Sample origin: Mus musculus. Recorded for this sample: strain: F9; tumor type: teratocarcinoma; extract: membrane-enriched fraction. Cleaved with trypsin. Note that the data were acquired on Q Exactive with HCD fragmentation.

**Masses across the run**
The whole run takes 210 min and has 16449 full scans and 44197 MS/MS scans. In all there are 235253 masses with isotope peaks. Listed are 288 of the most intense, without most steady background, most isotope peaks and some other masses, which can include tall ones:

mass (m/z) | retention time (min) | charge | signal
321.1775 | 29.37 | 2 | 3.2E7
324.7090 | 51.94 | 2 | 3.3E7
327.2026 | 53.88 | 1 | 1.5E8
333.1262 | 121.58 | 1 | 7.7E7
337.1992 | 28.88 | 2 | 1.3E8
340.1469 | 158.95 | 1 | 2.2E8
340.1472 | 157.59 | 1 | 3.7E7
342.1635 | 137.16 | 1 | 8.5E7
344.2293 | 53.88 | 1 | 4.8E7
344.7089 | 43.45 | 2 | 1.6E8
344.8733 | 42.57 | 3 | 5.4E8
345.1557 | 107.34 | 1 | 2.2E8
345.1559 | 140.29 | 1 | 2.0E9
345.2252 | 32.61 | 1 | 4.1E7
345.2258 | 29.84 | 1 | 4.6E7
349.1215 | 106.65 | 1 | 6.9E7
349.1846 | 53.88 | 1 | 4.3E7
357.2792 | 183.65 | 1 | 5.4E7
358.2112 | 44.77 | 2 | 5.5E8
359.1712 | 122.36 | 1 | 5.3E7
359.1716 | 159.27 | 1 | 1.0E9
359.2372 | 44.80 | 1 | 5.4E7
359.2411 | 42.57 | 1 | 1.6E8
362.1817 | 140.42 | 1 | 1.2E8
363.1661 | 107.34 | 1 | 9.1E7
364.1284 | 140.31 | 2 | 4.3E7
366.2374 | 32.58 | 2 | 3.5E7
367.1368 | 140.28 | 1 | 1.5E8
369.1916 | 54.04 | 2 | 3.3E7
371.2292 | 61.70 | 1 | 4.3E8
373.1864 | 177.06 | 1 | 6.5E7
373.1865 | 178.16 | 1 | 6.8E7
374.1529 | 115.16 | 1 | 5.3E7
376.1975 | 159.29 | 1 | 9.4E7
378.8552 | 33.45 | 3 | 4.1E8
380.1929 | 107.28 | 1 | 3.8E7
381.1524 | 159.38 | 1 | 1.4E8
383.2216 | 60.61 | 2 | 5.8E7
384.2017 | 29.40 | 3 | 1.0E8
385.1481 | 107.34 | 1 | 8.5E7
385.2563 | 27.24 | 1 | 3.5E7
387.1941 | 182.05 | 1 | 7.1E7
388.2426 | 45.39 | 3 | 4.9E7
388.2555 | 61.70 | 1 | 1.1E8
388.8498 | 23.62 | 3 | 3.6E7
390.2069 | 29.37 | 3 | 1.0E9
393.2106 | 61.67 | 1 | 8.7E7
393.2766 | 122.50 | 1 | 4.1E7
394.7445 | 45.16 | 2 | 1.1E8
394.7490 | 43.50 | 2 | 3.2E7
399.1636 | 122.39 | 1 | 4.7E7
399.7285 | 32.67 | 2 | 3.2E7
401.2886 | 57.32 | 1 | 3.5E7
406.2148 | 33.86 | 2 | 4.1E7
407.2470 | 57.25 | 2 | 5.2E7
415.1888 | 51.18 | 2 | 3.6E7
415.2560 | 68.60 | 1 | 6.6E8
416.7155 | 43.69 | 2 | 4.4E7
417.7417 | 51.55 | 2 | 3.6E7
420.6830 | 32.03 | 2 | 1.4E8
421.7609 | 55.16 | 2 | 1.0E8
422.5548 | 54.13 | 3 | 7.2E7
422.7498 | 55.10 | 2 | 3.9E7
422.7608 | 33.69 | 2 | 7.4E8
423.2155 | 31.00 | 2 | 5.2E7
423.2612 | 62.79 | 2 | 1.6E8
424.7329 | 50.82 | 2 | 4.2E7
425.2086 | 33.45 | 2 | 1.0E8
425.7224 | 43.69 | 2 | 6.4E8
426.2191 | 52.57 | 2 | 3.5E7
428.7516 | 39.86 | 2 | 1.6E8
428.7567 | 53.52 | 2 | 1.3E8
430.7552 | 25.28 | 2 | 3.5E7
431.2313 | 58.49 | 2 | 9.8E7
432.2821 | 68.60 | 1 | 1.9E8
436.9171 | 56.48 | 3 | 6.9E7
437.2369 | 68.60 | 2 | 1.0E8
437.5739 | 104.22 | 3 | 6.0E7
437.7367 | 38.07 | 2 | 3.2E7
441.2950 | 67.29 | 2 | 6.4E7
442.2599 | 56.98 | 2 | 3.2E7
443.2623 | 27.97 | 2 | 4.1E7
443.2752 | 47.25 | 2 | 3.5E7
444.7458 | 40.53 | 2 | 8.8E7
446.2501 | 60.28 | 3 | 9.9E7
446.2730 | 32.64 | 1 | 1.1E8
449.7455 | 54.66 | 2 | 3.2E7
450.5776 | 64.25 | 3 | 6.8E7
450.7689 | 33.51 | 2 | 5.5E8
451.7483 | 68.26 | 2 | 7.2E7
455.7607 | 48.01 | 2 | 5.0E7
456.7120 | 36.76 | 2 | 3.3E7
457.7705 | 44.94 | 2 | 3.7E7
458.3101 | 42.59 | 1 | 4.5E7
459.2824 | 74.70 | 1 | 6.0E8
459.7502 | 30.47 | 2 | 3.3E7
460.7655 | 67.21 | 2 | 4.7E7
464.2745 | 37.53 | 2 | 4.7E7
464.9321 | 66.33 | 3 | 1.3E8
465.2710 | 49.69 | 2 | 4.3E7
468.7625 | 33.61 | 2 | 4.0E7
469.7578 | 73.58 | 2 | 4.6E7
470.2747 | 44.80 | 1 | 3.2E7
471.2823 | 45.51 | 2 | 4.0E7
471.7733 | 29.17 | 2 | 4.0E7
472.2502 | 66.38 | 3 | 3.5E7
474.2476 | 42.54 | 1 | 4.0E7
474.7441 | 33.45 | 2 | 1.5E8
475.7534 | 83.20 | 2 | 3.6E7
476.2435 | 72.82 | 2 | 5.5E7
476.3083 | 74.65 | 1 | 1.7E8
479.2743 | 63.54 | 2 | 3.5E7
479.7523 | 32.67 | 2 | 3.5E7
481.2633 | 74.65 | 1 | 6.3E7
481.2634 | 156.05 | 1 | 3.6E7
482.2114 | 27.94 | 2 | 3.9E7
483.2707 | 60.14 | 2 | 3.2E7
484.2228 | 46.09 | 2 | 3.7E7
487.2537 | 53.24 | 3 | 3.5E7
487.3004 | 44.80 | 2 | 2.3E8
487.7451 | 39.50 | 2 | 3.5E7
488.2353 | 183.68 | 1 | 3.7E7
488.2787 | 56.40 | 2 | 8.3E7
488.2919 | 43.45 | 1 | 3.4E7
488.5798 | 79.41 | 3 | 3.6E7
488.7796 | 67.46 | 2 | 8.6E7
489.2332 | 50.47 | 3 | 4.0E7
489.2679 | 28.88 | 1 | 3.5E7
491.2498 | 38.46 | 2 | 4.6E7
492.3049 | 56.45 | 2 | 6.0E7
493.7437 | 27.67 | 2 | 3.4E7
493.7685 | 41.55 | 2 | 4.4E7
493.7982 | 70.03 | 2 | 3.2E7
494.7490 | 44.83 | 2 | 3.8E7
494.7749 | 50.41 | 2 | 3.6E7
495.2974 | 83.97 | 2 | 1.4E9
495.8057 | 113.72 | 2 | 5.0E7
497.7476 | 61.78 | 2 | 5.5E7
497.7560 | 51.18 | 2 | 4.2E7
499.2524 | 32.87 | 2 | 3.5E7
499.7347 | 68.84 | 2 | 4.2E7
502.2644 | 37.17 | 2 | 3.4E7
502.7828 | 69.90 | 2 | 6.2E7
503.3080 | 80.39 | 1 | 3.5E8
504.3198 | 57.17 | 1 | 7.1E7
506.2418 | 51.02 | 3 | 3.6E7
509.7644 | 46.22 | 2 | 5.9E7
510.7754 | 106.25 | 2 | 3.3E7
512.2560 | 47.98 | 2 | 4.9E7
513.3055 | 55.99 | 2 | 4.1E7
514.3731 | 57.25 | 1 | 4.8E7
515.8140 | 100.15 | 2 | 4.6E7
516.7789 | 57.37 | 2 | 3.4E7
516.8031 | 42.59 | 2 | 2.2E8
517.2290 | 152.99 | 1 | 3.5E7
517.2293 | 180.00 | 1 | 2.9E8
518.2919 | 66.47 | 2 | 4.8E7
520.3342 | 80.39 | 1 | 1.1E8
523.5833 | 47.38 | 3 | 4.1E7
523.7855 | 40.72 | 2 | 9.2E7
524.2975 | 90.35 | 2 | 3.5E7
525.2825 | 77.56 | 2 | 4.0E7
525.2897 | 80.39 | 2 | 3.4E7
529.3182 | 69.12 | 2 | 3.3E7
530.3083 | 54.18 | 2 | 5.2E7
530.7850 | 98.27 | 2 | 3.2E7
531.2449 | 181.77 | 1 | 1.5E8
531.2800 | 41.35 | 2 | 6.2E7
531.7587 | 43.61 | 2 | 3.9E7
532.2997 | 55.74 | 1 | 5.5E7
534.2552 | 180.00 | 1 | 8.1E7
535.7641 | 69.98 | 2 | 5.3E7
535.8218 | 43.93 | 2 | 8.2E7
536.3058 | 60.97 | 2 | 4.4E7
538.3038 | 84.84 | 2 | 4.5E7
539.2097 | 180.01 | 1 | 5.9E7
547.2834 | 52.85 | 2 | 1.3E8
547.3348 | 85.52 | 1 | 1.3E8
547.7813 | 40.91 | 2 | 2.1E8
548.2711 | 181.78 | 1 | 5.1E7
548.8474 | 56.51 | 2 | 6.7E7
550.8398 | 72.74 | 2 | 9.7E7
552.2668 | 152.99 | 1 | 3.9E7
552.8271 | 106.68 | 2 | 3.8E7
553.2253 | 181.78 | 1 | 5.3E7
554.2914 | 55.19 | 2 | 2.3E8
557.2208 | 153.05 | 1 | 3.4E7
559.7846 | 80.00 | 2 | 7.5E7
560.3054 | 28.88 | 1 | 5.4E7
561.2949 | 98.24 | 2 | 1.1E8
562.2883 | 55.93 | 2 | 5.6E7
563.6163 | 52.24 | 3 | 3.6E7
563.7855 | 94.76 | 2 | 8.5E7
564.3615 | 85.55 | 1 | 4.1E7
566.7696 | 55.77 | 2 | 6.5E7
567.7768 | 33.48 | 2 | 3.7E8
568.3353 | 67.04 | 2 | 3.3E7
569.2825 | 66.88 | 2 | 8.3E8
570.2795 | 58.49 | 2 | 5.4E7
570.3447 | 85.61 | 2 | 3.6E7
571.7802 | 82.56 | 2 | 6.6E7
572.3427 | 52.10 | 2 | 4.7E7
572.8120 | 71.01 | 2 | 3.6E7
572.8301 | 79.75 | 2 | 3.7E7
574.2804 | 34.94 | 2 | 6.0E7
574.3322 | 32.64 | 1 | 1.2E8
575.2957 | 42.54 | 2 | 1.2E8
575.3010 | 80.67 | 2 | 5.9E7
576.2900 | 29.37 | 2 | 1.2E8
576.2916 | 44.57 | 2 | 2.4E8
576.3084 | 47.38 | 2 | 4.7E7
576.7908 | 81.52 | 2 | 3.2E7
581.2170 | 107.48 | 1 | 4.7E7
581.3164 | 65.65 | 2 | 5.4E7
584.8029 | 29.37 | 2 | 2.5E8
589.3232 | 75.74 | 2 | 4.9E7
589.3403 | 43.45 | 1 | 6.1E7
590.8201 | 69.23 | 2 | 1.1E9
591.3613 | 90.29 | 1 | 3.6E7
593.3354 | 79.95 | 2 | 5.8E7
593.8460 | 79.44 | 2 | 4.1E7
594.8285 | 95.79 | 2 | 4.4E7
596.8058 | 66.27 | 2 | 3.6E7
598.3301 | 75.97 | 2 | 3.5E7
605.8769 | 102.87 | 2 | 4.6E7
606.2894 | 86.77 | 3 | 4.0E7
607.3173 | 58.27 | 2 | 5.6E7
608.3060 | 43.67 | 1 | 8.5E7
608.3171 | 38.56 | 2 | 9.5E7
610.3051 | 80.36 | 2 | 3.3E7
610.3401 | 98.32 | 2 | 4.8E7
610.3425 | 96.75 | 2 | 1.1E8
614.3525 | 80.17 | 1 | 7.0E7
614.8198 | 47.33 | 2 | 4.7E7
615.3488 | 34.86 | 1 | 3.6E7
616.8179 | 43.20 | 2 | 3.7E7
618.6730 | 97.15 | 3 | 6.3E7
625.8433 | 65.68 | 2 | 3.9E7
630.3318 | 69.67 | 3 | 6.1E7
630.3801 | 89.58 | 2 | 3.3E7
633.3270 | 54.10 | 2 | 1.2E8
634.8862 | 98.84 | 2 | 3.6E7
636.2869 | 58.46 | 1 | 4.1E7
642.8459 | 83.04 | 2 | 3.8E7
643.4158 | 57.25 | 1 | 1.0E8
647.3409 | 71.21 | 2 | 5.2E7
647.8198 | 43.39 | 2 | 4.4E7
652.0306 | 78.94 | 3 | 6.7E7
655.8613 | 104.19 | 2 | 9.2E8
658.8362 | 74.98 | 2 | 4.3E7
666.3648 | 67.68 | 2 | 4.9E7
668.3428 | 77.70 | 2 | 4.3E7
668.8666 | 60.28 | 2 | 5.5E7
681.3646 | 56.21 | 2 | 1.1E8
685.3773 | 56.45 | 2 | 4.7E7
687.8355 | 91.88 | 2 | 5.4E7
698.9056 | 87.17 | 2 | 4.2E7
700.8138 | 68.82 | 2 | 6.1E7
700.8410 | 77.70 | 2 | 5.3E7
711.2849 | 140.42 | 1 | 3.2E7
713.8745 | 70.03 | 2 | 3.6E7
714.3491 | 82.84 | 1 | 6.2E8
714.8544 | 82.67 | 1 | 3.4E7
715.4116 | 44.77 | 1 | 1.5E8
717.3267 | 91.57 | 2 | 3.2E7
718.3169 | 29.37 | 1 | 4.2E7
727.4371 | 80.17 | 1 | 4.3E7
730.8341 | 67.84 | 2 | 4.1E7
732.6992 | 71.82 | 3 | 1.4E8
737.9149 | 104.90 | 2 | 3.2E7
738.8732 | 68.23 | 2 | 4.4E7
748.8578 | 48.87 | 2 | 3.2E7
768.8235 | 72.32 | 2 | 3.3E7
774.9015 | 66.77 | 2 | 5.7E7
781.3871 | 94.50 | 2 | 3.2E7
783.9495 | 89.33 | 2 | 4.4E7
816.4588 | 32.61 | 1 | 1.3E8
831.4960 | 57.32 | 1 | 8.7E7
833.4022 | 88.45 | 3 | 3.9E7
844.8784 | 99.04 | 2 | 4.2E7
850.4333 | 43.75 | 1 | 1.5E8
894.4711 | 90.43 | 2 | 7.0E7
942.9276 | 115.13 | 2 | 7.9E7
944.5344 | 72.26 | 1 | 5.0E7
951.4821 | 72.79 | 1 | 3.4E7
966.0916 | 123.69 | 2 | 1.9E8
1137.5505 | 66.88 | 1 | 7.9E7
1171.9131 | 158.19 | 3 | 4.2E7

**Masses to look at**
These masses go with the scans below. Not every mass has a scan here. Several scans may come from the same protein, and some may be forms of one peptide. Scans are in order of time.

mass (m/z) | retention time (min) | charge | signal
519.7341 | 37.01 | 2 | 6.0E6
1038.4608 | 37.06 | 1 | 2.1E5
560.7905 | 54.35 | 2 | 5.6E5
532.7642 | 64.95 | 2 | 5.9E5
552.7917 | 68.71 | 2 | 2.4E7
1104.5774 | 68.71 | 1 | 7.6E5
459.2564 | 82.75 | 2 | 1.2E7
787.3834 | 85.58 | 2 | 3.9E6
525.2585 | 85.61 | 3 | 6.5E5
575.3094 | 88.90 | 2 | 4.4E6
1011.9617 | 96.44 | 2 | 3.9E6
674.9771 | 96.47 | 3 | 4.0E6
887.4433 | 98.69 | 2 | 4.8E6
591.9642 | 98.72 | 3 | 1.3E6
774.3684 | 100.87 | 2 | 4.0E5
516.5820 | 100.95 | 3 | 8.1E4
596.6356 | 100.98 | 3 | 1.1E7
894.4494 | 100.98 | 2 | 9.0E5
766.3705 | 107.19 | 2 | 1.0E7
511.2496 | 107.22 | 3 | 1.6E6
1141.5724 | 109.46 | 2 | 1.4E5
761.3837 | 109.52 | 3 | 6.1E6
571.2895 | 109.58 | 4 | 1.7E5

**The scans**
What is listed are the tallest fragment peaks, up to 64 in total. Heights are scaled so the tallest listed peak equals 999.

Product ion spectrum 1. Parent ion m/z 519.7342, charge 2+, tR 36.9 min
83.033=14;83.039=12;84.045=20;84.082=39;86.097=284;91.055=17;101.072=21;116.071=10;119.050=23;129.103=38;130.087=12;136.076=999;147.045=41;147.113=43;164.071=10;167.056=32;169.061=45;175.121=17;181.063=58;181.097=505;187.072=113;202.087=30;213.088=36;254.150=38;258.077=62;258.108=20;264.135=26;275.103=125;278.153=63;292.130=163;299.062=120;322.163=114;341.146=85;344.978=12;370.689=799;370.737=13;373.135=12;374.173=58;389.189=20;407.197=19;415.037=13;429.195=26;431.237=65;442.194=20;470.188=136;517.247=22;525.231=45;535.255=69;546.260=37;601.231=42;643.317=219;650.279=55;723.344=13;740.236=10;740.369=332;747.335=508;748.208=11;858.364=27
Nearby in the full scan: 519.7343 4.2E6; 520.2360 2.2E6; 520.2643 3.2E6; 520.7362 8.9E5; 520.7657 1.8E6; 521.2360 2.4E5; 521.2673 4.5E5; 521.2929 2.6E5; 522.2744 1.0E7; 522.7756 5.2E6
Match: YQPDQEMK
Match confidence: secure, 99%
Identified fragments: {"136.076": "Imm-Y", "747.335": "y6", "292.130": "b2", "470.188": "internal PDQE", "275.103": "b2-NH3", "341.146": "internal QPD", "535.255": "y4", "278.153": "y2", "374.173": "y6++", "650.279": "y5", "147.113": "y1", "601.231": "internal PDQEM", "84.082": "Imm-K-NH3", "129.103": "y1-H2O", "858.364": "y7-NH3", "264.135": "a2", "429.195": "y7-H2O++", "517.247": "y4-H2O", "101.072": "Imm-Q", "84.045": "Imm-E-H2O", "389.189": "y3-H2O", "407.197": "y3", "130.087": "y1-NH3", "373.135": "internal DQE"}

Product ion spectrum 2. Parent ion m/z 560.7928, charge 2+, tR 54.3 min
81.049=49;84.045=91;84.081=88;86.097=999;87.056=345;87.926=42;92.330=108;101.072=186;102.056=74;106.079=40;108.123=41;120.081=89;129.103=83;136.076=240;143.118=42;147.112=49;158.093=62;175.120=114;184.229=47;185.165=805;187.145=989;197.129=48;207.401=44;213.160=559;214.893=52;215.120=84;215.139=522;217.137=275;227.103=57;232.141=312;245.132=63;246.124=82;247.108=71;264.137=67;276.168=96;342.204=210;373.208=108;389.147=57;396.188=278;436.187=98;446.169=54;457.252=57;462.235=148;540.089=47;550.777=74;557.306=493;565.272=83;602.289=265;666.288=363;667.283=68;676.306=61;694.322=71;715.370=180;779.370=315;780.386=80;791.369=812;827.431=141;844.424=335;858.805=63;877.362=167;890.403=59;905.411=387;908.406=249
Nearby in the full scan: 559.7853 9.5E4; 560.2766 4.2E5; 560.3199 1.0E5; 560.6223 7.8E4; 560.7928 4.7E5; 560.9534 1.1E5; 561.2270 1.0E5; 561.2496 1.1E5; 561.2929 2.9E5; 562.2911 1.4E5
Match: VLELGM(ox)GETR
Match confidence: probable, 90%
Identified fragments: {"86.097": "Imm-L/I", "185.165": "a2", "213.160": "b2", "666.288": "y6", "844.424": "y8-CH4SO", "779.370": "y7", "602.289": "y6-CH4SO", "908.406": "y8", "342.204": "b3", "462.235": "y4", "175.120": "y1", "276.168": "y2", "84.045": "Imm-E-H2O", "102.056": "Imm-E", "158.093": "y1-NH3", "890.403": "y8-H2O"}

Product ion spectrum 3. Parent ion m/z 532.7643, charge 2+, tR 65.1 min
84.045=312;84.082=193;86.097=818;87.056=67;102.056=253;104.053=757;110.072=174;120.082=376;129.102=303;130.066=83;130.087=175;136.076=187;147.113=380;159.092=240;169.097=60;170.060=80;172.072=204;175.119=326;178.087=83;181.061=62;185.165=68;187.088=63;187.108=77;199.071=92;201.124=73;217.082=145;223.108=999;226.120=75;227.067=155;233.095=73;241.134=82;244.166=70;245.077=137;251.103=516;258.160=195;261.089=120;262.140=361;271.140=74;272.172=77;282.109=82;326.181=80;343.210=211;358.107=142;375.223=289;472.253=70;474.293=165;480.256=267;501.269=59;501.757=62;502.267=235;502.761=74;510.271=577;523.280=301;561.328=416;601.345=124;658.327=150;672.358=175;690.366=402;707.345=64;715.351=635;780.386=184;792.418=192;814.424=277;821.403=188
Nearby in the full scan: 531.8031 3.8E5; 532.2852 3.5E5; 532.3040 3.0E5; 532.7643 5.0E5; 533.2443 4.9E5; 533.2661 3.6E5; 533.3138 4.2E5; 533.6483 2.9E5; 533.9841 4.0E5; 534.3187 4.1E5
Match: SYVGWEPAR
Match confidence: secure, 99%
Identified fragments: {"223.108": "a2", "715.351": "y6", "251.103": "b2", "175.119": "y1", "84.045": "Imm-E-H2O", "814.424": "y7", "102.056": "Imm-E", "159.092": "Imm-W", "343.210": "y3", "136.076": "Imm-Y", "658.327": "y5", "326.181": "y3-NH3", "233.095": "b2-H2O", "472.253": "y4"}

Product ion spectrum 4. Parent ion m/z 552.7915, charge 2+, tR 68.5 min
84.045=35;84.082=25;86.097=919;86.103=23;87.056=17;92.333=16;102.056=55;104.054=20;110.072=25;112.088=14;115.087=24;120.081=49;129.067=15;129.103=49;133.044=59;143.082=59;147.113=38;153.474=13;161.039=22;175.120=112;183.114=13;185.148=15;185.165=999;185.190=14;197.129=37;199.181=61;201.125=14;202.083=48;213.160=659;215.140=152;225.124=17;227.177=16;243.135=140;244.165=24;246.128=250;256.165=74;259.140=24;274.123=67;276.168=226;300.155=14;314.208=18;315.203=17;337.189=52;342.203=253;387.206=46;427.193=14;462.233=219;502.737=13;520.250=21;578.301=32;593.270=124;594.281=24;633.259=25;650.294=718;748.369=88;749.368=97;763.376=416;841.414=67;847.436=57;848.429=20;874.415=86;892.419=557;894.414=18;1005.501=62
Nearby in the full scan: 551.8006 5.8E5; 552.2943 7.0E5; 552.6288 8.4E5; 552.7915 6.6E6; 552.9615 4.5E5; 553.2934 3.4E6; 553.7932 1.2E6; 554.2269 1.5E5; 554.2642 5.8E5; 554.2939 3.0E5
Relative to scan 2, this peptide measures about 16.00 Da lighter. The peaks in common include scan 2's b2, b3, y1, y2 and y4. Moved by the same mass: scan 2's y6 to 650.294, y7 to 763.376, y8 to 892.419.
Match: VLELGMGETR
Match confidence: secure, 99%
Identified fragments: {"185.165": "a2", "86.097": "Imm-L/I", "650.294": "y6", "213.160": "b2", "892.419": "y8", "763.376": "y7", "342.203": "b3", "276.168": "y2", "462.233": "y4", "215.140": "internal LE-CO", "243.135": "internal LE", "593.270": "y5", "175.120": "y1", "874.415": "y8-H2O", "1005.501": "y9", "102.056": "Imm-E", "84.045": "Imm-E-H2O", "633.259": "y6-NH3", "259.140": "y2-NH3", "104.054": "Imm-M", "314.208": "a3", "225.124": "internal LE-H2O", "300.155": "internal ELG", "112.088": "Imm-R-NH3"}

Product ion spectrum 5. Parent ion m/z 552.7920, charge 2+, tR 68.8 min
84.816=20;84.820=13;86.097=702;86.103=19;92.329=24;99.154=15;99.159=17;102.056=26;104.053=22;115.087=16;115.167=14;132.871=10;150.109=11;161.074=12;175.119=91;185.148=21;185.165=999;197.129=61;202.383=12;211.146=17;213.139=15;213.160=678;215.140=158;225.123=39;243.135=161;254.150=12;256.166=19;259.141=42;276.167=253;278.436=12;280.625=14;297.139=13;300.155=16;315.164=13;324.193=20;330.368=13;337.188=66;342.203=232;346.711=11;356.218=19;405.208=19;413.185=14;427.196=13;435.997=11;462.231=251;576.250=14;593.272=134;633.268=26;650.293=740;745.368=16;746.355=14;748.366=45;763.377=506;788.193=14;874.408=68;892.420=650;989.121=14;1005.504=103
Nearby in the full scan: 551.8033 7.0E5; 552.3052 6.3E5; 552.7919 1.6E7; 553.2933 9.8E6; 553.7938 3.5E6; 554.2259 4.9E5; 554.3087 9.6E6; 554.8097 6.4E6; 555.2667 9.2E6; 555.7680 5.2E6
The same precursor as scan 4 and at about the same time. The peaks in common include that scan's y1, y2, y4, y5, y6, y7, y8 and y9.
Match: VLELGMGETR
Match confidence: secure, 99%
Identified fragments: {"185.165": "a2", "650.293": "y6", "86.097": "Imm-L/I", "213.160": "b2", "892.420": "y8", "763.377": "y7", "276.167": "y2", "462.231": "y4", "342.203": "b3", "243.135": "internal LE", "215.140": "internal LE-CO", "593.272": "y5", "1005.504": "y9", "175.119": "y1", "874.408": "y8-H2O", "259.141": "y2-NH3", "225.123": "internal LE-H2O", "633.268": "y6-NH3", "102.056": "Imm-E", "104.053": "Imm-M", "324.193": "b3-H2O", "405.208": "y3", "356.218": "internal LEL", "745.368": "y7-H2O", "300.155": "internal ELG", "746.355": "y7-NH3", "576.250": "y5-NH3", "297.139": "y5++"}

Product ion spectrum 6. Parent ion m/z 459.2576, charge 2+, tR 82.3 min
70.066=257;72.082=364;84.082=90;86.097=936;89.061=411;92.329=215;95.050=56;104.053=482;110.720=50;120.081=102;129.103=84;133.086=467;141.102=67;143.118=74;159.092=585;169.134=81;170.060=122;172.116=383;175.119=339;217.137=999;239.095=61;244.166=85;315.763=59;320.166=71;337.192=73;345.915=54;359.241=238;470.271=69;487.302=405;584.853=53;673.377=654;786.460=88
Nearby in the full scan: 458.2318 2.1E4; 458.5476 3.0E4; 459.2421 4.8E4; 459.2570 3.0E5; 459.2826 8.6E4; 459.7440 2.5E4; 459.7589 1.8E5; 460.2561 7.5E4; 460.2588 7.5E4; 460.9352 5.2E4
Match: MLWQALR
Match confidence: secure, 99%
Identified fragments: {"217.137": "a2", "86.097": "Imm-L/I", "673.377": "y5", "159.092": "Imm-W", "104.053": "Imm-M", "487.302": "y4", "175.119": "y1", "359.241": "y3", "786.460": "y6", "337.192": "y5++", "470.271": "y4-NH3"}

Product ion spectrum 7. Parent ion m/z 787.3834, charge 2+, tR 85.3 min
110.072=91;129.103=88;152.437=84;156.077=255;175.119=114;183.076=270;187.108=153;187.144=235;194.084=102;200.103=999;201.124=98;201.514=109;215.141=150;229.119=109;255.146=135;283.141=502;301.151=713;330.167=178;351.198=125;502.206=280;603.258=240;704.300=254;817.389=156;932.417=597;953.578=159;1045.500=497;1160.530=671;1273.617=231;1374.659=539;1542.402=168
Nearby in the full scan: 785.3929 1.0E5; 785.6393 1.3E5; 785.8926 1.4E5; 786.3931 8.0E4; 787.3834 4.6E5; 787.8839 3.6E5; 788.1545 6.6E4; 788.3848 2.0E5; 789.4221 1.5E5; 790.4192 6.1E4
Match: AQTIDLDLTTSC(cam)VH
Match confidence: secure, 99%
Identified fragments: {"200.103": "b2", "301.151": "b3", "1160.530": "y10", "932.417": "y8", "1374.659": "y12", "283.141": "b3-H2O", "1045.500": "y9", "502.206": "y4", "183.076": "b2-NH3", "156.077": "y1", "704.300": "y6", "603.258": "y5", "187.144": "internal TI-CO", "1273.617": "y11", "330.167": "internal TID", "817.389": "y7", "215.141": "internal TI", "255.146": "y2", "229.119": "internal ID", "201.124": "internal ID-CO", "110.072": "Imm-H"}

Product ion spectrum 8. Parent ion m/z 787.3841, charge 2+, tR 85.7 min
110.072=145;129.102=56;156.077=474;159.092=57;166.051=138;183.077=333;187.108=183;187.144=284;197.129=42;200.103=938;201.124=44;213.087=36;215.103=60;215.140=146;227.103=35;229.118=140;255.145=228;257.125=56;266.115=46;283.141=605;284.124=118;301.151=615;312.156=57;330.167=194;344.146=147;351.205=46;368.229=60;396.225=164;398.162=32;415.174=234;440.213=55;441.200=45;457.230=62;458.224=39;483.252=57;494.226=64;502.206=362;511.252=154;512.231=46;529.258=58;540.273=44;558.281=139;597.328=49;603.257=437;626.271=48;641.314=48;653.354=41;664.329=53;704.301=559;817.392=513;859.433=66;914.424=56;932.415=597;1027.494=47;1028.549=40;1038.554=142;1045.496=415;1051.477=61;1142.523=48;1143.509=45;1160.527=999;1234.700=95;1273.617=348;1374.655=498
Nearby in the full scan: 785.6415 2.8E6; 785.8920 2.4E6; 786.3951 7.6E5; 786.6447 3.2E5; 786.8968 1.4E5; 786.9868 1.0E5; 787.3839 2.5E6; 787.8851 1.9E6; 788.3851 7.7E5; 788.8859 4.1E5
The same precursor as scan 7 and at about the same time. Shared peaks include scan 7's y5, y6, y7, y8, y9, y10, y11 and y12.
Match: AQTIDLDLTTSC(cam)VH
Match confidence: secure, 99%
Identified fragments: {"1160.527": "y10", "200.103": "b2", "301.151": "b3", "283.141": "b3-H2O", "932.415": "y8", "704.301": "y6", "817.392": "y7", "1374.655": "y12", "156.077": "y1", "603.257": "y5", "1045.496": "y9", "502.206": "y4", "1273.617": "y11", "183.077": "b2-NH3", "187.144": "internal TI-CO", "415.174": "y3", "255.145": "y2", "330.167": "internal TID", "396.225": "b4-H2O", "511.252": "b5-H2O", "344.146": "internal DLD", "215.140": "internal TI", "110.072": "Imm-H", "229.118": "internal ID", "284.124": "b3-NH3", "457.230": "internal IDLD", "529.258": "b5", "312.156": "internal TID-H2O", "1142.523": "y10-H2O", "1027.494": "y9-H2O", "512.231": "b5-NH3", "201.124": "internal ID-CO", "197.129": "internal TI-H2O", "458.224": "internal QTID"}

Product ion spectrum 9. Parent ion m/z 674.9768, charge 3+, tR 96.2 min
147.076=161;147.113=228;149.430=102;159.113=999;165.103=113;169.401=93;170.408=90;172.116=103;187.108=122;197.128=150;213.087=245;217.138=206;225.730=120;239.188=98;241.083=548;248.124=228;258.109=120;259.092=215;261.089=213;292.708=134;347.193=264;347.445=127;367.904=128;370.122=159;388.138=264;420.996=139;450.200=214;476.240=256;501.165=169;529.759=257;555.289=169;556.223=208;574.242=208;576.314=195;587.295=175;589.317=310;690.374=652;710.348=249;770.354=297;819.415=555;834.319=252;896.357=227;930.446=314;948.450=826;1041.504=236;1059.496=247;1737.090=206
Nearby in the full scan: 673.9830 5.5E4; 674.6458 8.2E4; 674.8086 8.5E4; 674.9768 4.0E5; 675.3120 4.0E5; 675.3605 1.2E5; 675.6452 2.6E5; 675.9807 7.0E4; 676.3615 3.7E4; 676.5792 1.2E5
Match: SVEEEMELQEETLEAEK
Match confidence: secure, 99%
Identified fragments: {"159.113": "a2", "948.450": "y8", "690.374": "y6", "819.415": "y7", "241.083": "internal EE-H2O", "930.446": "y8-H2O", "589.317": "y5", "347.193": "y3", "388.138": "internal EEE", "529.759": "y9-H2O++", "476.240": "y4", "834.319": "b7", "1059.496": "y9-NH3", "147.113": "y1", "259.092": "internal EE", "261.089": "internal EM", "556.223": "b5-H2O", "574.242": "b5", "370.122": "internal EEE-H2O", "187.108": "b2", "258.109": "internal QE"}

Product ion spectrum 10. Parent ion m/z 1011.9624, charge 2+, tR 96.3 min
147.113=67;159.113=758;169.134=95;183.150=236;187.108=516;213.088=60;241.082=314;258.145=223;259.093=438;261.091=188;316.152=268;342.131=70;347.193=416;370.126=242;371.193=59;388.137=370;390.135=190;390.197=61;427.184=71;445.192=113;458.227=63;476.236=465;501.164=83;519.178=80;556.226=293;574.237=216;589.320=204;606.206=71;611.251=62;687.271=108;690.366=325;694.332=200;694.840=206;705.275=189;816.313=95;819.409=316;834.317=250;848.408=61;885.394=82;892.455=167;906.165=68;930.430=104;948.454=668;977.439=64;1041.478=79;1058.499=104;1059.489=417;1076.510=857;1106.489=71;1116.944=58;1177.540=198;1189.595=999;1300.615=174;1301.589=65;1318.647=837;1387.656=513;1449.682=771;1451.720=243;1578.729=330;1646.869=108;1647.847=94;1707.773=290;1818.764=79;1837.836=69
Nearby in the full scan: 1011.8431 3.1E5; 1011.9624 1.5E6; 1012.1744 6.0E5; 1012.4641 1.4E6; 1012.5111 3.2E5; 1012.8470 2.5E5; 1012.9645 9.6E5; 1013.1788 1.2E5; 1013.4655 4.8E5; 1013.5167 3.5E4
The same neutral mass as scan 9, at another charge and at about the same time. Recurring here: scan 9's b7, y1, y3, y4, y5, y6, y7 and y8.
Match: SVEEEMELQEETLEAEK
Match confidence: secure, 99%
Identified fragments: {"1189.595": "y10", "1076.510": "y9", "1318.647": "y11", "1449.682": "y12", "159.113": "a2", "948.454": "y8", "187.108": "b2", "476.236": "y4", "259.093": "internal EE", "1059.489": "y9-NH3", "347.193": "y3", "388.137": "internal EEE", "1578.729": "y13", "690.366": "y6", "819.409": "y7", "241.082": "internal EE-H2O", "556.226": "b5-H2O", "1707.773": "y14", "316.152": "b3", "834.317": "b7", "370.126": "internal EEE-H2O", "258.145": "y2-H2O", "574.237": "b5", "589.320": "y5", "390.135": "internal EEM", "705.275": "b6", "261.091": "internal EM", "1300.615": "y11-H2O", "445.192": "b4", "687.271": "b6-H2O", "1058.499": "y9-H2O", "930.430": "y8-H2O", "816.313": "b7-H2O", "519.178": "internal EEEM", "427.184": "b4-H2O", "147.113": "y1", "458.227": "y4-H2O", "371.193": "internal ELQ"}
Likely interfering peptide: SVVSDAPVHITASGEPVPIAEESEELDQK [z=3] - y3 390.197, b9 892.455, y8 977.439, y9 1106.489, y12 1387.656

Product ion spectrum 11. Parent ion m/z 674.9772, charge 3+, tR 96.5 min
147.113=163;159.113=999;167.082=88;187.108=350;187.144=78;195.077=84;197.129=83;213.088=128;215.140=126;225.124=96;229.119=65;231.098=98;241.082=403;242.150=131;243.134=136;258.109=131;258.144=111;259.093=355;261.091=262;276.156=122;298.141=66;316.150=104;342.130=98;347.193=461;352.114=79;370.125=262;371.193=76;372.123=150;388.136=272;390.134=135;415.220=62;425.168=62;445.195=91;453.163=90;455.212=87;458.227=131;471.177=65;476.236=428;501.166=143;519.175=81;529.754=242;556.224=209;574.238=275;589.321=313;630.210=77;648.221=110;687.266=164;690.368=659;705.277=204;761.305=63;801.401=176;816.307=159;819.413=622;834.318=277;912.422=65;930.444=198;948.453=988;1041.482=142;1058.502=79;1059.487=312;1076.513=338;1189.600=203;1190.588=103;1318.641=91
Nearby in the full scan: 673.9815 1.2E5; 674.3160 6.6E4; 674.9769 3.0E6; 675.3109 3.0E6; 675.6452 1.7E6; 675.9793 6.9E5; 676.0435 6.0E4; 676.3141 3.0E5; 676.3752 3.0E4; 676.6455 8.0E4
The same neutral mass as scan 10, at another charge and at about the same time. Shared peaks include that scan's y4, y5, y6, y7, y8, y9, y10 and y11.
Match: SVEEEMELQEETLEAEK
Match confidence: secure, 99%
Identified fragments: {"159.113": "a2", "948.453": "y8", "690.368": "y6", "819.413": "y7", "347.193": "y3", "476.236": "y4", "241.082": "internal EE-H2O", "259.093": "internal EE", "187.108": "b2", "1076.513": "y9", "589.321": "y5", "1059.487": "y9-NH3", "834.318": "b7", "574.238": "b5", "388.136": "internal EEE", "261.091": "internal EM", "370.125": "internal EEE-H2O", "529.754": "y9-H2O++", "556.224": "b5-H2O", "705.277": "b6", "1189.600": "y10", "930.444": "y8-H2O", "801.401": "y7-H2O", "687.266": "b6-H2O", "147.113": "y1", "816.307": "b7-H2O", "372.123": "internal EEM-H2O", "243.134": "internal EL", "390.134": "internal EEM", "242.150": "internal LQ", "258.109": "internal QE", "458.227": "y4-H2O", "213.088": "internal ET-H2O", "215.140": "internal TL", "276.156": "y2", "258.144": "y2-H2O", "316.150": "b3", "231.098": "internal ET", "225.124": "internal EL-H2O", "445.195": "b4", "1318.641": "y11", "197.129": "internal TL-H2O", "519.175": "internal EEEM", "1058.502": "y9-H2O", "187.144": "internal TL-CO", "371.193": "internal ELQ", "298.141": "b3-H2O", "229.119": "internal VE", "415.220": "internal TLEA"}

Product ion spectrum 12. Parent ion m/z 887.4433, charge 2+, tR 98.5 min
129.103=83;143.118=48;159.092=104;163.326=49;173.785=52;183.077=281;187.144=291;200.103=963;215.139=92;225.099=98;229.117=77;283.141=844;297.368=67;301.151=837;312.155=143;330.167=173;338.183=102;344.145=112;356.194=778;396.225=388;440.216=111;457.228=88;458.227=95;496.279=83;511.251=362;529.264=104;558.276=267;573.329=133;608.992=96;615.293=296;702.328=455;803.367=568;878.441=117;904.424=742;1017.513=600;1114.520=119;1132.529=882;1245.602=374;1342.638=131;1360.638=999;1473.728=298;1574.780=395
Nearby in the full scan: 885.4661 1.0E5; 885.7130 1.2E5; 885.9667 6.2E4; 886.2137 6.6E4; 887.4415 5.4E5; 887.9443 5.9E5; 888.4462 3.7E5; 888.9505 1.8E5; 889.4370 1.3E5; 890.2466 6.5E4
Compared with scan 8, the neutral mass is about 200.12 Da heavier. The peaks in common include scan 8's b2, b3 and b5. Moved by the same mass: scan 8's y1 to 356.194 (y3 here), y3 to 615.293 (y5 here), y4 to 702.328 (y6 here), y5 to 803.367 (y7 here), y6 to 904.424 (y8 here).
Match: AQTIDLDLTTSC(cam)VHSI
Match confidence: secure, 99%
Identified fragments: {"1360.638": "y12", "200.103": "b2", "1132.529": "y10", "283.141": "b3-H2O", "301.151": "b3", "356.194": "y3", "904.424": "y8", "1017.513": "y9", "803.367": "y7", "702.328": "y6", "1574.780": "y14", "396.225": "b4-H2O", "1245.602": "y11", "511.251": "b5-H2O", "1473.728": "y13", "615.293": "y5", "187.144": "internal TI-CO", "183.077": "b2-NH3", "330.167": "internal TID", "312.155": "internal TID-H2O", "1342.638": "y12-H2O", "1114.520": "y10-H2O", "878.441": "p-H2O++", "344.145": "internal DLD", "529.264": "b5", "338.183": "y3-H2O", "225.099": "internal HS", "458.227": "internal QTID", "215.139": "internal TI", "457.228": "internal IDLD", "229.117": "internal ID"}

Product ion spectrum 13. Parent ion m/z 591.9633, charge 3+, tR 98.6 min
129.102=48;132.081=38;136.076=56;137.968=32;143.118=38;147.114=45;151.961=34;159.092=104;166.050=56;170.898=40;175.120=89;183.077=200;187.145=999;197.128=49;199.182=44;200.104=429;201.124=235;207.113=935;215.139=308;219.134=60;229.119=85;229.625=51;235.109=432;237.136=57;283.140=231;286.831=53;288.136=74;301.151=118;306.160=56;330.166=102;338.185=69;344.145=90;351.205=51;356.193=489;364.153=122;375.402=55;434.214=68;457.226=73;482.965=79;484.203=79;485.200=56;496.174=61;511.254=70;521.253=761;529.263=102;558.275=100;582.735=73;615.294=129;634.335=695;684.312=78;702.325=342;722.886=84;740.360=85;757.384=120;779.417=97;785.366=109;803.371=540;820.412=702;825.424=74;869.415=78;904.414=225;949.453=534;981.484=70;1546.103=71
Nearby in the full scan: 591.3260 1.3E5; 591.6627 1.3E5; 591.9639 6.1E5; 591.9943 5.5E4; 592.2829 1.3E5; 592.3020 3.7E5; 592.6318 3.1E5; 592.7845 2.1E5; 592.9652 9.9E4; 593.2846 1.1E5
Same neutral mass as scan 12, in a different charge state and at about the same time. Shared peaks include that scan's b2, b3, b5, y3, y5, y6, y7 and y8.
Match: AQTIDLDLTTSC(cam)VHSI
Match confidence: secure, 99%
Identified fragments: {"803.371": "y7", "356.193": "y3", "200.104": "b2", "702.325": "y6", "201.124": "y2-H2O", "283.140": "b3-H2O", "904.414": "y8", "183.077": "b2-NH3", "615.294": "y5", "301.151": "b3", "785.366": "y7-H2O", "529.263": "b5", "330.166": "internal TID", "344.145": "internal DLD", "684.312": "y6-H2O", "511.254": "b5-H2O", "338.185": "y3-H2O", "219.134": "y2"}

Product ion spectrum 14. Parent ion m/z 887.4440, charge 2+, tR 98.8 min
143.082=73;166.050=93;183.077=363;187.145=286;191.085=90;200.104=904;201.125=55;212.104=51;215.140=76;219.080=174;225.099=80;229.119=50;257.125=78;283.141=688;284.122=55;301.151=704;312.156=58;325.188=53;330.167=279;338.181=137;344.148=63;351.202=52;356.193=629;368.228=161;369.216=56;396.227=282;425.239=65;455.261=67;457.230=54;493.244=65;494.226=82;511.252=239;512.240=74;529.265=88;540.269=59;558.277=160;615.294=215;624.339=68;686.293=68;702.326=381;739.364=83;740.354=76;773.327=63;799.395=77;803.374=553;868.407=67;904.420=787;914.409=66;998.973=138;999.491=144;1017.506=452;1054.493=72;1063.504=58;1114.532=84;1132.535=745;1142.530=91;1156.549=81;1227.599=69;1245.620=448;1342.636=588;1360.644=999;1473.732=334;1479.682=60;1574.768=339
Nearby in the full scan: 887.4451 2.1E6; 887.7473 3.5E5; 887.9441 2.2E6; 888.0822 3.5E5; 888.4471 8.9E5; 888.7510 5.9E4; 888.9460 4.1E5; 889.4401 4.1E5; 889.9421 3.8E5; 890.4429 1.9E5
The same precursor as scan 12 and at about the same time. Recurring here: scan 12's y7, y8, y9, y10, y11, y12, y13 and y14.
Match: AQTIDLDLTTSC(cam)VHSI
Match confidence: secure, 99%
Identified fragments: {"1360.644": "y12", "200.104": "b2", "904.420": "y8", "1132.535": "y10", "301.151": "b3", "283.141": "b3-H2O", "356.193": "y3", "1342.636": "y12-H2O", "803.374": "y7", "1017.506": "y9", "1245.620": "y11", "702.326": "y6", "183.077": "b2-NH3", "1574.768": "y14", "1473.732": "y13", "187.145": "internal TI-CO", "396.227": "b4-H2O", "330.167": "internal TID", "511.252": "b5-H2O", "615.294": "y5", "999.491": "y9-H2O", "338.181": "y3-H2O", "529.265": "b5", "1114.532": "y10-H2O", "739.364": "b7-H2O", "225.099": "internal HS", "740.354": "b7-NH3", "215.140": "internal TI", "512.240": "b5-NH3", "1227.599": "y11-H2O", "624.339": "b6-H2O", "455.261": "y4", "344.148": "internal DLD", "312.156": "internal TID-H2O", "284.122": "b3-NH3", "201.125": "y2-H2O", "457.230": "internal IDLD", "229.119": "internal ID"}

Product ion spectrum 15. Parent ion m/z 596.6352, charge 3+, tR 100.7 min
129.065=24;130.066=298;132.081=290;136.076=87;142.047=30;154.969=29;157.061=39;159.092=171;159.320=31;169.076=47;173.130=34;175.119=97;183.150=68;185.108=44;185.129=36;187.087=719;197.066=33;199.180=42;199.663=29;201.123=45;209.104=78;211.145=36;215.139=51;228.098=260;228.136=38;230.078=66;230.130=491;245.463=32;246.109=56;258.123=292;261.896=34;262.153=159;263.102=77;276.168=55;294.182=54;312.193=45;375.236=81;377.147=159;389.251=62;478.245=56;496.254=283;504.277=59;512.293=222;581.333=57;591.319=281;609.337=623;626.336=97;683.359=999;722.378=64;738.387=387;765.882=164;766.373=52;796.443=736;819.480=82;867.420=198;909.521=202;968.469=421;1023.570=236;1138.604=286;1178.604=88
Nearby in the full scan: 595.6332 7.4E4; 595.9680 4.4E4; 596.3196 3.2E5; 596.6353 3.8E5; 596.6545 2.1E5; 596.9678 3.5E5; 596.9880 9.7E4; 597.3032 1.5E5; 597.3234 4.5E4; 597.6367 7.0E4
Match: AWSSAFDNLIGNHISR
Match confidence: secure, 99%
Identified fragments: {"683.359": "y6", "796.443": "y7", "230.130": "a2", "258.123": "b2", "1138.604": "y10", "228.098": "internal SSA-H2O", "1023.570": "y9", "512.293": "y4", "909.521": "y8", "159.092": "Imm-W", "765.882": "y14++", "377.147": "internal FDN", "262.153": "y2", "626.336": "y5", "175.119": "y1", "375.236": "y3", "263.102": "internal FD", "230.078": "internal DN", "722.378": "y13++", "246.109": "internal SSA", "201.123": "internal IS", "228.136": "internal NL", "173.130": "internal IS-CO"}
Likely interfering peptide: HASSILPITEFSDITR [z=3] - b2 209.104, y2 276.168, y3 389.251, b5 496.254, y4 504.277, b6 609.337, y7 867.420, y8 968.469, y10 1178.604

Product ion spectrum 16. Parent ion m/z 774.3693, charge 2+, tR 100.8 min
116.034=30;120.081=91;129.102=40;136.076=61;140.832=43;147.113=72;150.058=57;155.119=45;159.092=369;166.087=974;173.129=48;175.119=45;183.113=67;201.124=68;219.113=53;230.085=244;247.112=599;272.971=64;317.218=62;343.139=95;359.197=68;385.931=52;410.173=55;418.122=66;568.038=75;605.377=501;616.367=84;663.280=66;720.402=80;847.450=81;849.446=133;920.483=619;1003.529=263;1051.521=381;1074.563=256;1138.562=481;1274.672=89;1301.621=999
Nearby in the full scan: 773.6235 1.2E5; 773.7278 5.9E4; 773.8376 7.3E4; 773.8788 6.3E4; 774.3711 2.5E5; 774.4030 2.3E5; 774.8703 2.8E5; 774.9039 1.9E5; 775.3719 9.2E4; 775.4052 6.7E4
Match: VM(ox)YSMAEDGLLFR
Match confidence: secure, 99%
Identified fragments: {"1301.621": "y11", "920.483": "y8", "247.112": "b2", "605.377": "y5", "1138.562": "y10", "1051.521": "y9", "849.446": "y7", "120.081": "Imm-F", "720.402": "y6", "183.113": "b2-CH4SO", "136.076": "Imm-Y", "410.173": "b3", "219.113": "a2", "175.119": "y1"}

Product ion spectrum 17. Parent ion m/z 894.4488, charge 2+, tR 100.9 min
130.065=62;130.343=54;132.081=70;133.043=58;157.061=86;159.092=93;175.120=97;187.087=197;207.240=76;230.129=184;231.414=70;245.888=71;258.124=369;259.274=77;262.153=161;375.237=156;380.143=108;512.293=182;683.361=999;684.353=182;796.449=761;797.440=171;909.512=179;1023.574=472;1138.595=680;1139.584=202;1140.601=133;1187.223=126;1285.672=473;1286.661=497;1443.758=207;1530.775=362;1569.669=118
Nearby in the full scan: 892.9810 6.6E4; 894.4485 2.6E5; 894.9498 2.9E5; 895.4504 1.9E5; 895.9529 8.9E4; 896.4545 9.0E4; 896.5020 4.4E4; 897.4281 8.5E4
The same neutral mass as scan 15, at another charge and at about the same time. Shared peaks include that scan's y2, y3, y4, y6, y7, y8, y9 and y10.
Match: AWSSAFDNLIGNHISR
Match confidence: secure, 99%
Identified fragments: {"683.361": "y6", "796.449": "y7", "1138.595": "y10", "1285.672": "y11", "1023.574": "y9", "258.124": "b2", "1530.775": "y14", "1443.758": "y13", "230.129": "a2", "512.293": "y4", "909.512": "y8", "262.153": "y2", "375.237": "y3", "175.120": "y1", "159.092": "Imm-W"}

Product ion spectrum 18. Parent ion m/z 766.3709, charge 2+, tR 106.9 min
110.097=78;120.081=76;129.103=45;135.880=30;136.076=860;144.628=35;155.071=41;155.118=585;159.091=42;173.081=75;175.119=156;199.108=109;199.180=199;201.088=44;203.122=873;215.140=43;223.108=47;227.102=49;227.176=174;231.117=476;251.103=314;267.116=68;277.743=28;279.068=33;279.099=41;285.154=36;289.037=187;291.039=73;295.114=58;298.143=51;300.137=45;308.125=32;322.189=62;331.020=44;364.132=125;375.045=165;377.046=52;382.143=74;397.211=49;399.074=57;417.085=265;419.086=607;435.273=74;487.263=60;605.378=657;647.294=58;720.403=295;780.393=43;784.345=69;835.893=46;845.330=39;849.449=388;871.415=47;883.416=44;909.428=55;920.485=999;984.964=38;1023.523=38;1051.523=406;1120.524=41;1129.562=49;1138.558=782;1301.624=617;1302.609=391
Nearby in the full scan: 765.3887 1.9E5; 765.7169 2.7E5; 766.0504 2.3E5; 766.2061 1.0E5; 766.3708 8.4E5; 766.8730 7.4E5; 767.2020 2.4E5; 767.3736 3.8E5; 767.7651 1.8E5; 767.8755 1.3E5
Against scan 16, this peptide measures about 16.00 Da lighter. Shared peaks include scan 16's y1, y5, y6, y7, y8, y9, y10 and y11. Shifted by that mass: scan 16's b2 to 231.117.
Match: VMYSMAEDGLLFR
Match confidence: secure, 99%
Identified fragments: {"920.485": "y8", "203.122": "a2", "136.076": "Imm-Y", "1138.558": "y10", "605.378": "y5", "1301.624": "y11", "231.117": "b2", "1051.523": "y9", "849.449": "y7", "251.103": "internal YS", "720.403": "y6", "199.180": "internal LL-CO", "227.176": "internal LL", "175.119": "y1", "364.132": "internal MYS-H2O", "120.081": "Imm-F", "435.273": "y3", "382.143": "internal MYS", "267.116": "internal MY-CO", "322.189": "y2", "295.114": "internal MY", "223.108": "internal YS-CO", "201.088": "internal AE"}

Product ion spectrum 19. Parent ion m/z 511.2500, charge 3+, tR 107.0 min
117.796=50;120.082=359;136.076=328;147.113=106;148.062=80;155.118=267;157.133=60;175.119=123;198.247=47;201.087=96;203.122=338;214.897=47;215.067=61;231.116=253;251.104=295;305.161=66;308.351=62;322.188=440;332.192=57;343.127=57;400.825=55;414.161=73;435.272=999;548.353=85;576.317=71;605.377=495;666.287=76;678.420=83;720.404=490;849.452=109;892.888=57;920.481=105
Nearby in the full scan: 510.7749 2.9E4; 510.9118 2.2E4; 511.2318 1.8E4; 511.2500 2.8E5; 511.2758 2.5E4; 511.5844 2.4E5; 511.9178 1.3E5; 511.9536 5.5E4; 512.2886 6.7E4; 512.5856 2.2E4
The same neutral mass as scan 18, at another charge and at about the same time. Shared peaks include scan 18's b2, y1, y2, y3, y5, y6, y7 and y8.
Match: VMYSMAEDGLLFR
Match confidence: secure, 99%
Identified fragments: {"435.272": "y3", "605.377": "y5", "720.404": "y6", "322.188": "y2", "120.082": "Imm-F", "203.122": "a2", "136.076": "Imm-Y", "251.104": "internal YS", "231.116": "b2", "175.119": "y1", "849.452": "y7", "920.481": "y8", "201.087": "internal AE", "548.353": "y4", "305.161": "y2-NH3"}

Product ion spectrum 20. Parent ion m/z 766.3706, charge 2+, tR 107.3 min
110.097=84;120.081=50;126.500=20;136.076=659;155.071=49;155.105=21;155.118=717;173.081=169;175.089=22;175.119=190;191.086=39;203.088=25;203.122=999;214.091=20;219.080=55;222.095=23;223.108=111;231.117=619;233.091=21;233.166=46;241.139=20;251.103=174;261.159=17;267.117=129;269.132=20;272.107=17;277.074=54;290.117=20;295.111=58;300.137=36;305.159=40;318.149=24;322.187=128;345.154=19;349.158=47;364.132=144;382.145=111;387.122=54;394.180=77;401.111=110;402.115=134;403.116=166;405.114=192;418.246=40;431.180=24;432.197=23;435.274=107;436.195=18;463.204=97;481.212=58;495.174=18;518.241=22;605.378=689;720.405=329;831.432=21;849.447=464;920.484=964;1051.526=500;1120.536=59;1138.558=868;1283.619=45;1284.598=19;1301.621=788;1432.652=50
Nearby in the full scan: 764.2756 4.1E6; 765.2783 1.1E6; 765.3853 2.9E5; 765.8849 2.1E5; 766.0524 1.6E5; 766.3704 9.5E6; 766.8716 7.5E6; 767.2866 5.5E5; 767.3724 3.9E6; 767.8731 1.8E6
Same precursor as scan 18 and at about the same time. Recurring here: scan 18's y3, y5, y6, y7, y8, y9, y10 and y11.
Match: VMYSMAEDGLLFR
Match confidence: secure, 99%
Identified fragments: {"203.122": "a2", "920.484": "y8", "1138.558": "y10", "1301.621": "y11", "605.378": "y5", "136.076": "Imm-Y", "231.117": "b2", "1051.526": "y9", "849.447": "y7", "720.405": "y6", "175.119": "y1", "251.103": "internal YS", "364.132": "internal MYS-H2O", "267.117": "internal MY-CO", "322.187": "y2", "382.145": "internal MYS", "223.108": "internal YS-CO", "435.274": "y3", "463.204": "b4-H2O", "394.180": "b3", "481.212": "b4", "295.111": "internal MY", "219.080": "internal SM", "120.081": "Imm-F", "1432.652": "y12", "233.166": "internal LF-CO", "1283.619": "y11-H2O", "305.159": "y2-NH3", "418.246": "y3-NH3", "191.086": "internal SM-CO", "233.091": "internal YS-H2O", "831.432": "y7-H2O", "290.117": "internal SMA", "1284.598": "y11-NH3", "261.159": "internal LF", "272.107": "internal SMA-H2O"}

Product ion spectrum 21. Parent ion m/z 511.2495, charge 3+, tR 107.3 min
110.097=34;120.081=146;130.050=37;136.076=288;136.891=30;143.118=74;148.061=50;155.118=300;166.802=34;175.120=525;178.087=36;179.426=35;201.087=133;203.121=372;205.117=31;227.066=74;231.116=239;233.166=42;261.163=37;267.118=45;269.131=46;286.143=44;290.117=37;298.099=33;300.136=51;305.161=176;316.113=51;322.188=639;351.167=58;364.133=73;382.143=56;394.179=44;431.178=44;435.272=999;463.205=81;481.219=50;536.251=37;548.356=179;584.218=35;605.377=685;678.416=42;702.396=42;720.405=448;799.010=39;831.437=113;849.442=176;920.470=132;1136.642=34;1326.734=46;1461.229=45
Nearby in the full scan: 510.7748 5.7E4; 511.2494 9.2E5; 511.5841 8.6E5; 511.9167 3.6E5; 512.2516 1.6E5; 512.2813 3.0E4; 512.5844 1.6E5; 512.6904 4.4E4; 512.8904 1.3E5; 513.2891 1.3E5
Same neutral mass as scan 20, in a different charge state and at about the same time. The peaks in common include that scan's b2, b3, y1, y2, y3, y5, y6 and y7.
Match: VMYSMAEDGLLFR
Match confidence: secure, 99%
Identified fragments: {"435.272": "y3", "605.377": "y5", "322.188": "y2", "175.120": "y1", "720.405": "y6", "203.121": "a2", "136.076": "Imm-Y", "231.116": "b2", "548.356": "y4", "849.442": "y7", "305.161": "y2-NH3", "120.081": "Imm-F", "201.087": "internal AE", "831.437": "y7-H2O", "463.205": "b4-H2O", "364.133": "internal MYS-H2O", "382.143": "internal MYS", "316.113": "internal AED", "394.179": "b3", "702.396": "y6-H2O", "290.117": "internal SMA"}

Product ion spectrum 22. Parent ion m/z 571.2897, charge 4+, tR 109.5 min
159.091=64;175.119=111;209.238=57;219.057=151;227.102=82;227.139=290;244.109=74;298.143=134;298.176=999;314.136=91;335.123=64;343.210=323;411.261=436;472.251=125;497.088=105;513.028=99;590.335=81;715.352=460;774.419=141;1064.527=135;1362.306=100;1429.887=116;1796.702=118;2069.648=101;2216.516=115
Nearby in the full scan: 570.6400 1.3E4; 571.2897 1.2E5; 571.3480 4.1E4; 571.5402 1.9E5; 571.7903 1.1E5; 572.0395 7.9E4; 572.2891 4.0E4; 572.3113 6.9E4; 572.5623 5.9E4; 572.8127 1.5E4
Against scan 3, the neutral mass is about 1217.62 Da heavier. Shared peaks include that scan's y1, y3, y4 and y6.
Match: LHPESPLPEAFSYVGWEPAR
Match confidence: probable, 90%
Identified fragments: {"298.176": "internal SPL", "715.352": "y6", "343.210": "y3", "774.419": "b7", "1064.527": "y9", "472.251": "y4", "175.119": "y1", "314.136": "internal PES", "159.091": "Imm-W"}

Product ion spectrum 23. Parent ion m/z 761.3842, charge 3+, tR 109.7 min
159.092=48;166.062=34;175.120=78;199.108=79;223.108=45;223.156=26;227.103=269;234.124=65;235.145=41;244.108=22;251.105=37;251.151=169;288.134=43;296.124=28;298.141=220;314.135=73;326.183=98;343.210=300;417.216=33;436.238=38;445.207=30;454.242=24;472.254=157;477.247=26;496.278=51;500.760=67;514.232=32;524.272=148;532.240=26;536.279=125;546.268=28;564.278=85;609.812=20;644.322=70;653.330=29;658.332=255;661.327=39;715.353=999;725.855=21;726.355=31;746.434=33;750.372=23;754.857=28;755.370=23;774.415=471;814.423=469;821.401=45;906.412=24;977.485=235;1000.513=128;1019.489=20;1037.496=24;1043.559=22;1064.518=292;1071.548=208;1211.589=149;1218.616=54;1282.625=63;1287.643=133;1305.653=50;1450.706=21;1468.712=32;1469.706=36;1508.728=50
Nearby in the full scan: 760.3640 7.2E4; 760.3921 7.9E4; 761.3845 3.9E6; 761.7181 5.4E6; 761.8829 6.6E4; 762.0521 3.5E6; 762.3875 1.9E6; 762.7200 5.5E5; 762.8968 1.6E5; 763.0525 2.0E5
The same neutral mass as scan 22, at another charge and at about the same time. The peaks in common include scan 22's b7, y1, y3, y4, y6 and y9.
Match: LHPESPLPEAFSYVGWEPAR
Match confidence: secure, 99%
Identified fragments: {"715.353": "y6", "774.415": "b7", "814.423": "y7", "343.210": "y3", "1064.518": "y9", "227.103": "internal PE", "658.332": "y5", "977.485": "y8", "298.141": "internal PEA", "1071.548": "b10", "251.151": "b2", "472.254": "y4", "1211.589": "y10", "524.272": "internal PESPL", "1287.643": "b12-H2O", "1000.513": "b9", "536.279": "b10++", "326.183": "y3-NH3", "564.278": "b5", "199.108": "internal PE-CO", "175.120": "y1", "314.135": "internal PES", "644.322": "b12-H2O++", "500.760": "b9++", "1282.625": "y11", "1218.616": "b11", "1305.653": "b12", "1508.728": "y13", "159.092": "Imm-W", "223.108": "internal SY-CO", "661.327": "b6", "436.238": "b8++", "251.105": "internal SY", "1469.706": "b13 13C", "1468.712": "b13", "726.355": "b13-H2O++ 13C", "445.207": "internal PEAF", "653.330": "b12++", "754.857": "y13++", "296.124": "internal PES-H2O", "546.268": "b5-H2O", "532.240": "internal PEAFS", "223.156": "a2", "477.247": "b4", "454.242": "y4-H2O", "755.370": "p-H2O+++", "1043.559": "a10", "244.108": "internal GW", "725.855": "b13-H2O++", "1450.706": "b13-H2O", "609.812": "b11++"}

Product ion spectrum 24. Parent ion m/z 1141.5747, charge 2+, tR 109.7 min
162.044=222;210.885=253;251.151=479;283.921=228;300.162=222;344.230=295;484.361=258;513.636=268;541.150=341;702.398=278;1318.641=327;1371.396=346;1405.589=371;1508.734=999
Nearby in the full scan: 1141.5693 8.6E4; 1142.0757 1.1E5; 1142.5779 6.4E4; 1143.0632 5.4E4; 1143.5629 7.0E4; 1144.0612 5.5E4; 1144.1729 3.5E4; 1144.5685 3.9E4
Match: LHPESPLPEAFSYVGWEPAR
Match confidence: uncertain, 60%
Lower-ranked matches: something else (uncertain, 40%)
Identified fragments: {"1508.734": "y13", "251.151": "b2"}

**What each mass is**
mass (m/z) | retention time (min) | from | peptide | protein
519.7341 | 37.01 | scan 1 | YQPDQEMK | Slc7a3
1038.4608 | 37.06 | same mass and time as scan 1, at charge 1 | YQPDQEMK | Slc7a3
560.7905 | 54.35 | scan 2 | VLELGM(ox)GETR | Slc7a3
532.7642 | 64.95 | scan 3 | SYVGWEPAR | Slc7a3
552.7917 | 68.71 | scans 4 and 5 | VLELGMGETR | Slc7a3
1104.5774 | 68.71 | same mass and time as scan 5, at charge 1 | VLELGMGETR | Slc7a3
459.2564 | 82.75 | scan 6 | MLWQALR | Slc7a3
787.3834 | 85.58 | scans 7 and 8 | AQTIDLDLTTSC(cam)VH | Slc7a3
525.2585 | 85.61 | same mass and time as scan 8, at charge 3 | AQTIDLDLTTSC(cam)VH | Slc7a3
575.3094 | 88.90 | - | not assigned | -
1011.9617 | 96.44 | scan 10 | SVEEEMELQEETLEAEK | Slc7a3
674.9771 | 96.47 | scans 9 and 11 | SVEEEMELQEETLEAEK | Slc7a3
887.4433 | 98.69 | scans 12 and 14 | AQTIDLDLTTSC(cam)VHSI | Slc7a3
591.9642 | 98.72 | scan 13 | AQTIDLDLTTSC(cam)VHSI | Slc7a3
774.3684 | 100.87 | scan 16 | VM(ox)YSMAEDGLLFR | Slc7a3
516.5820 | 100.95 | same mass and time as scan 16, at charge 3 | VM(ox)YSMAEDGLLFR | Slc7a3
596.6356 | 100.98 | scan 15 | AWSSAFDNLIGNHISR | Slc7a3
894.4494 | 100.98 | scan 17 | AWSSAFDNLIGNHISR | Slc7a3
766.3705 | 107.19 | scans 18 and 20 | VMYSMAEDGLLFR | Slc7a3
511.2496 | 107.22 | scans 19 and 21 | VMYSMAEDGLLFR | Slc7a3
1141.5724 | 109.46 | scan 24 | LHPESPLPEAFSYVGWEPAR (uncertain) | Slc7a3, if the peptide is right
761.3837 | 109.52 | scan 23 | LHPESPLPEAFSYVGWEPAR | Slc7a3
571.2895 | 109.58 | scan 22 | LHPESPLPEAFSYVGWEPAR | Slc7a3

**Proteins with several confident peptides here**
- Scans 1, 2, 3, 4, 5, 6, 7, 8, 9, 10, 11, 12, 13, 14, 15, 16, 17, 18, 19, 20, 21, 22 and 23: 10 peptides of Cationic amino acid transporter 3 (Slc7a3, P70423). These scans cover residues 1-7, 18-27, 131-146, 315-334, 359-371, 430-454 and 603-618 of its 618 residues. Scan 24 may belong here too.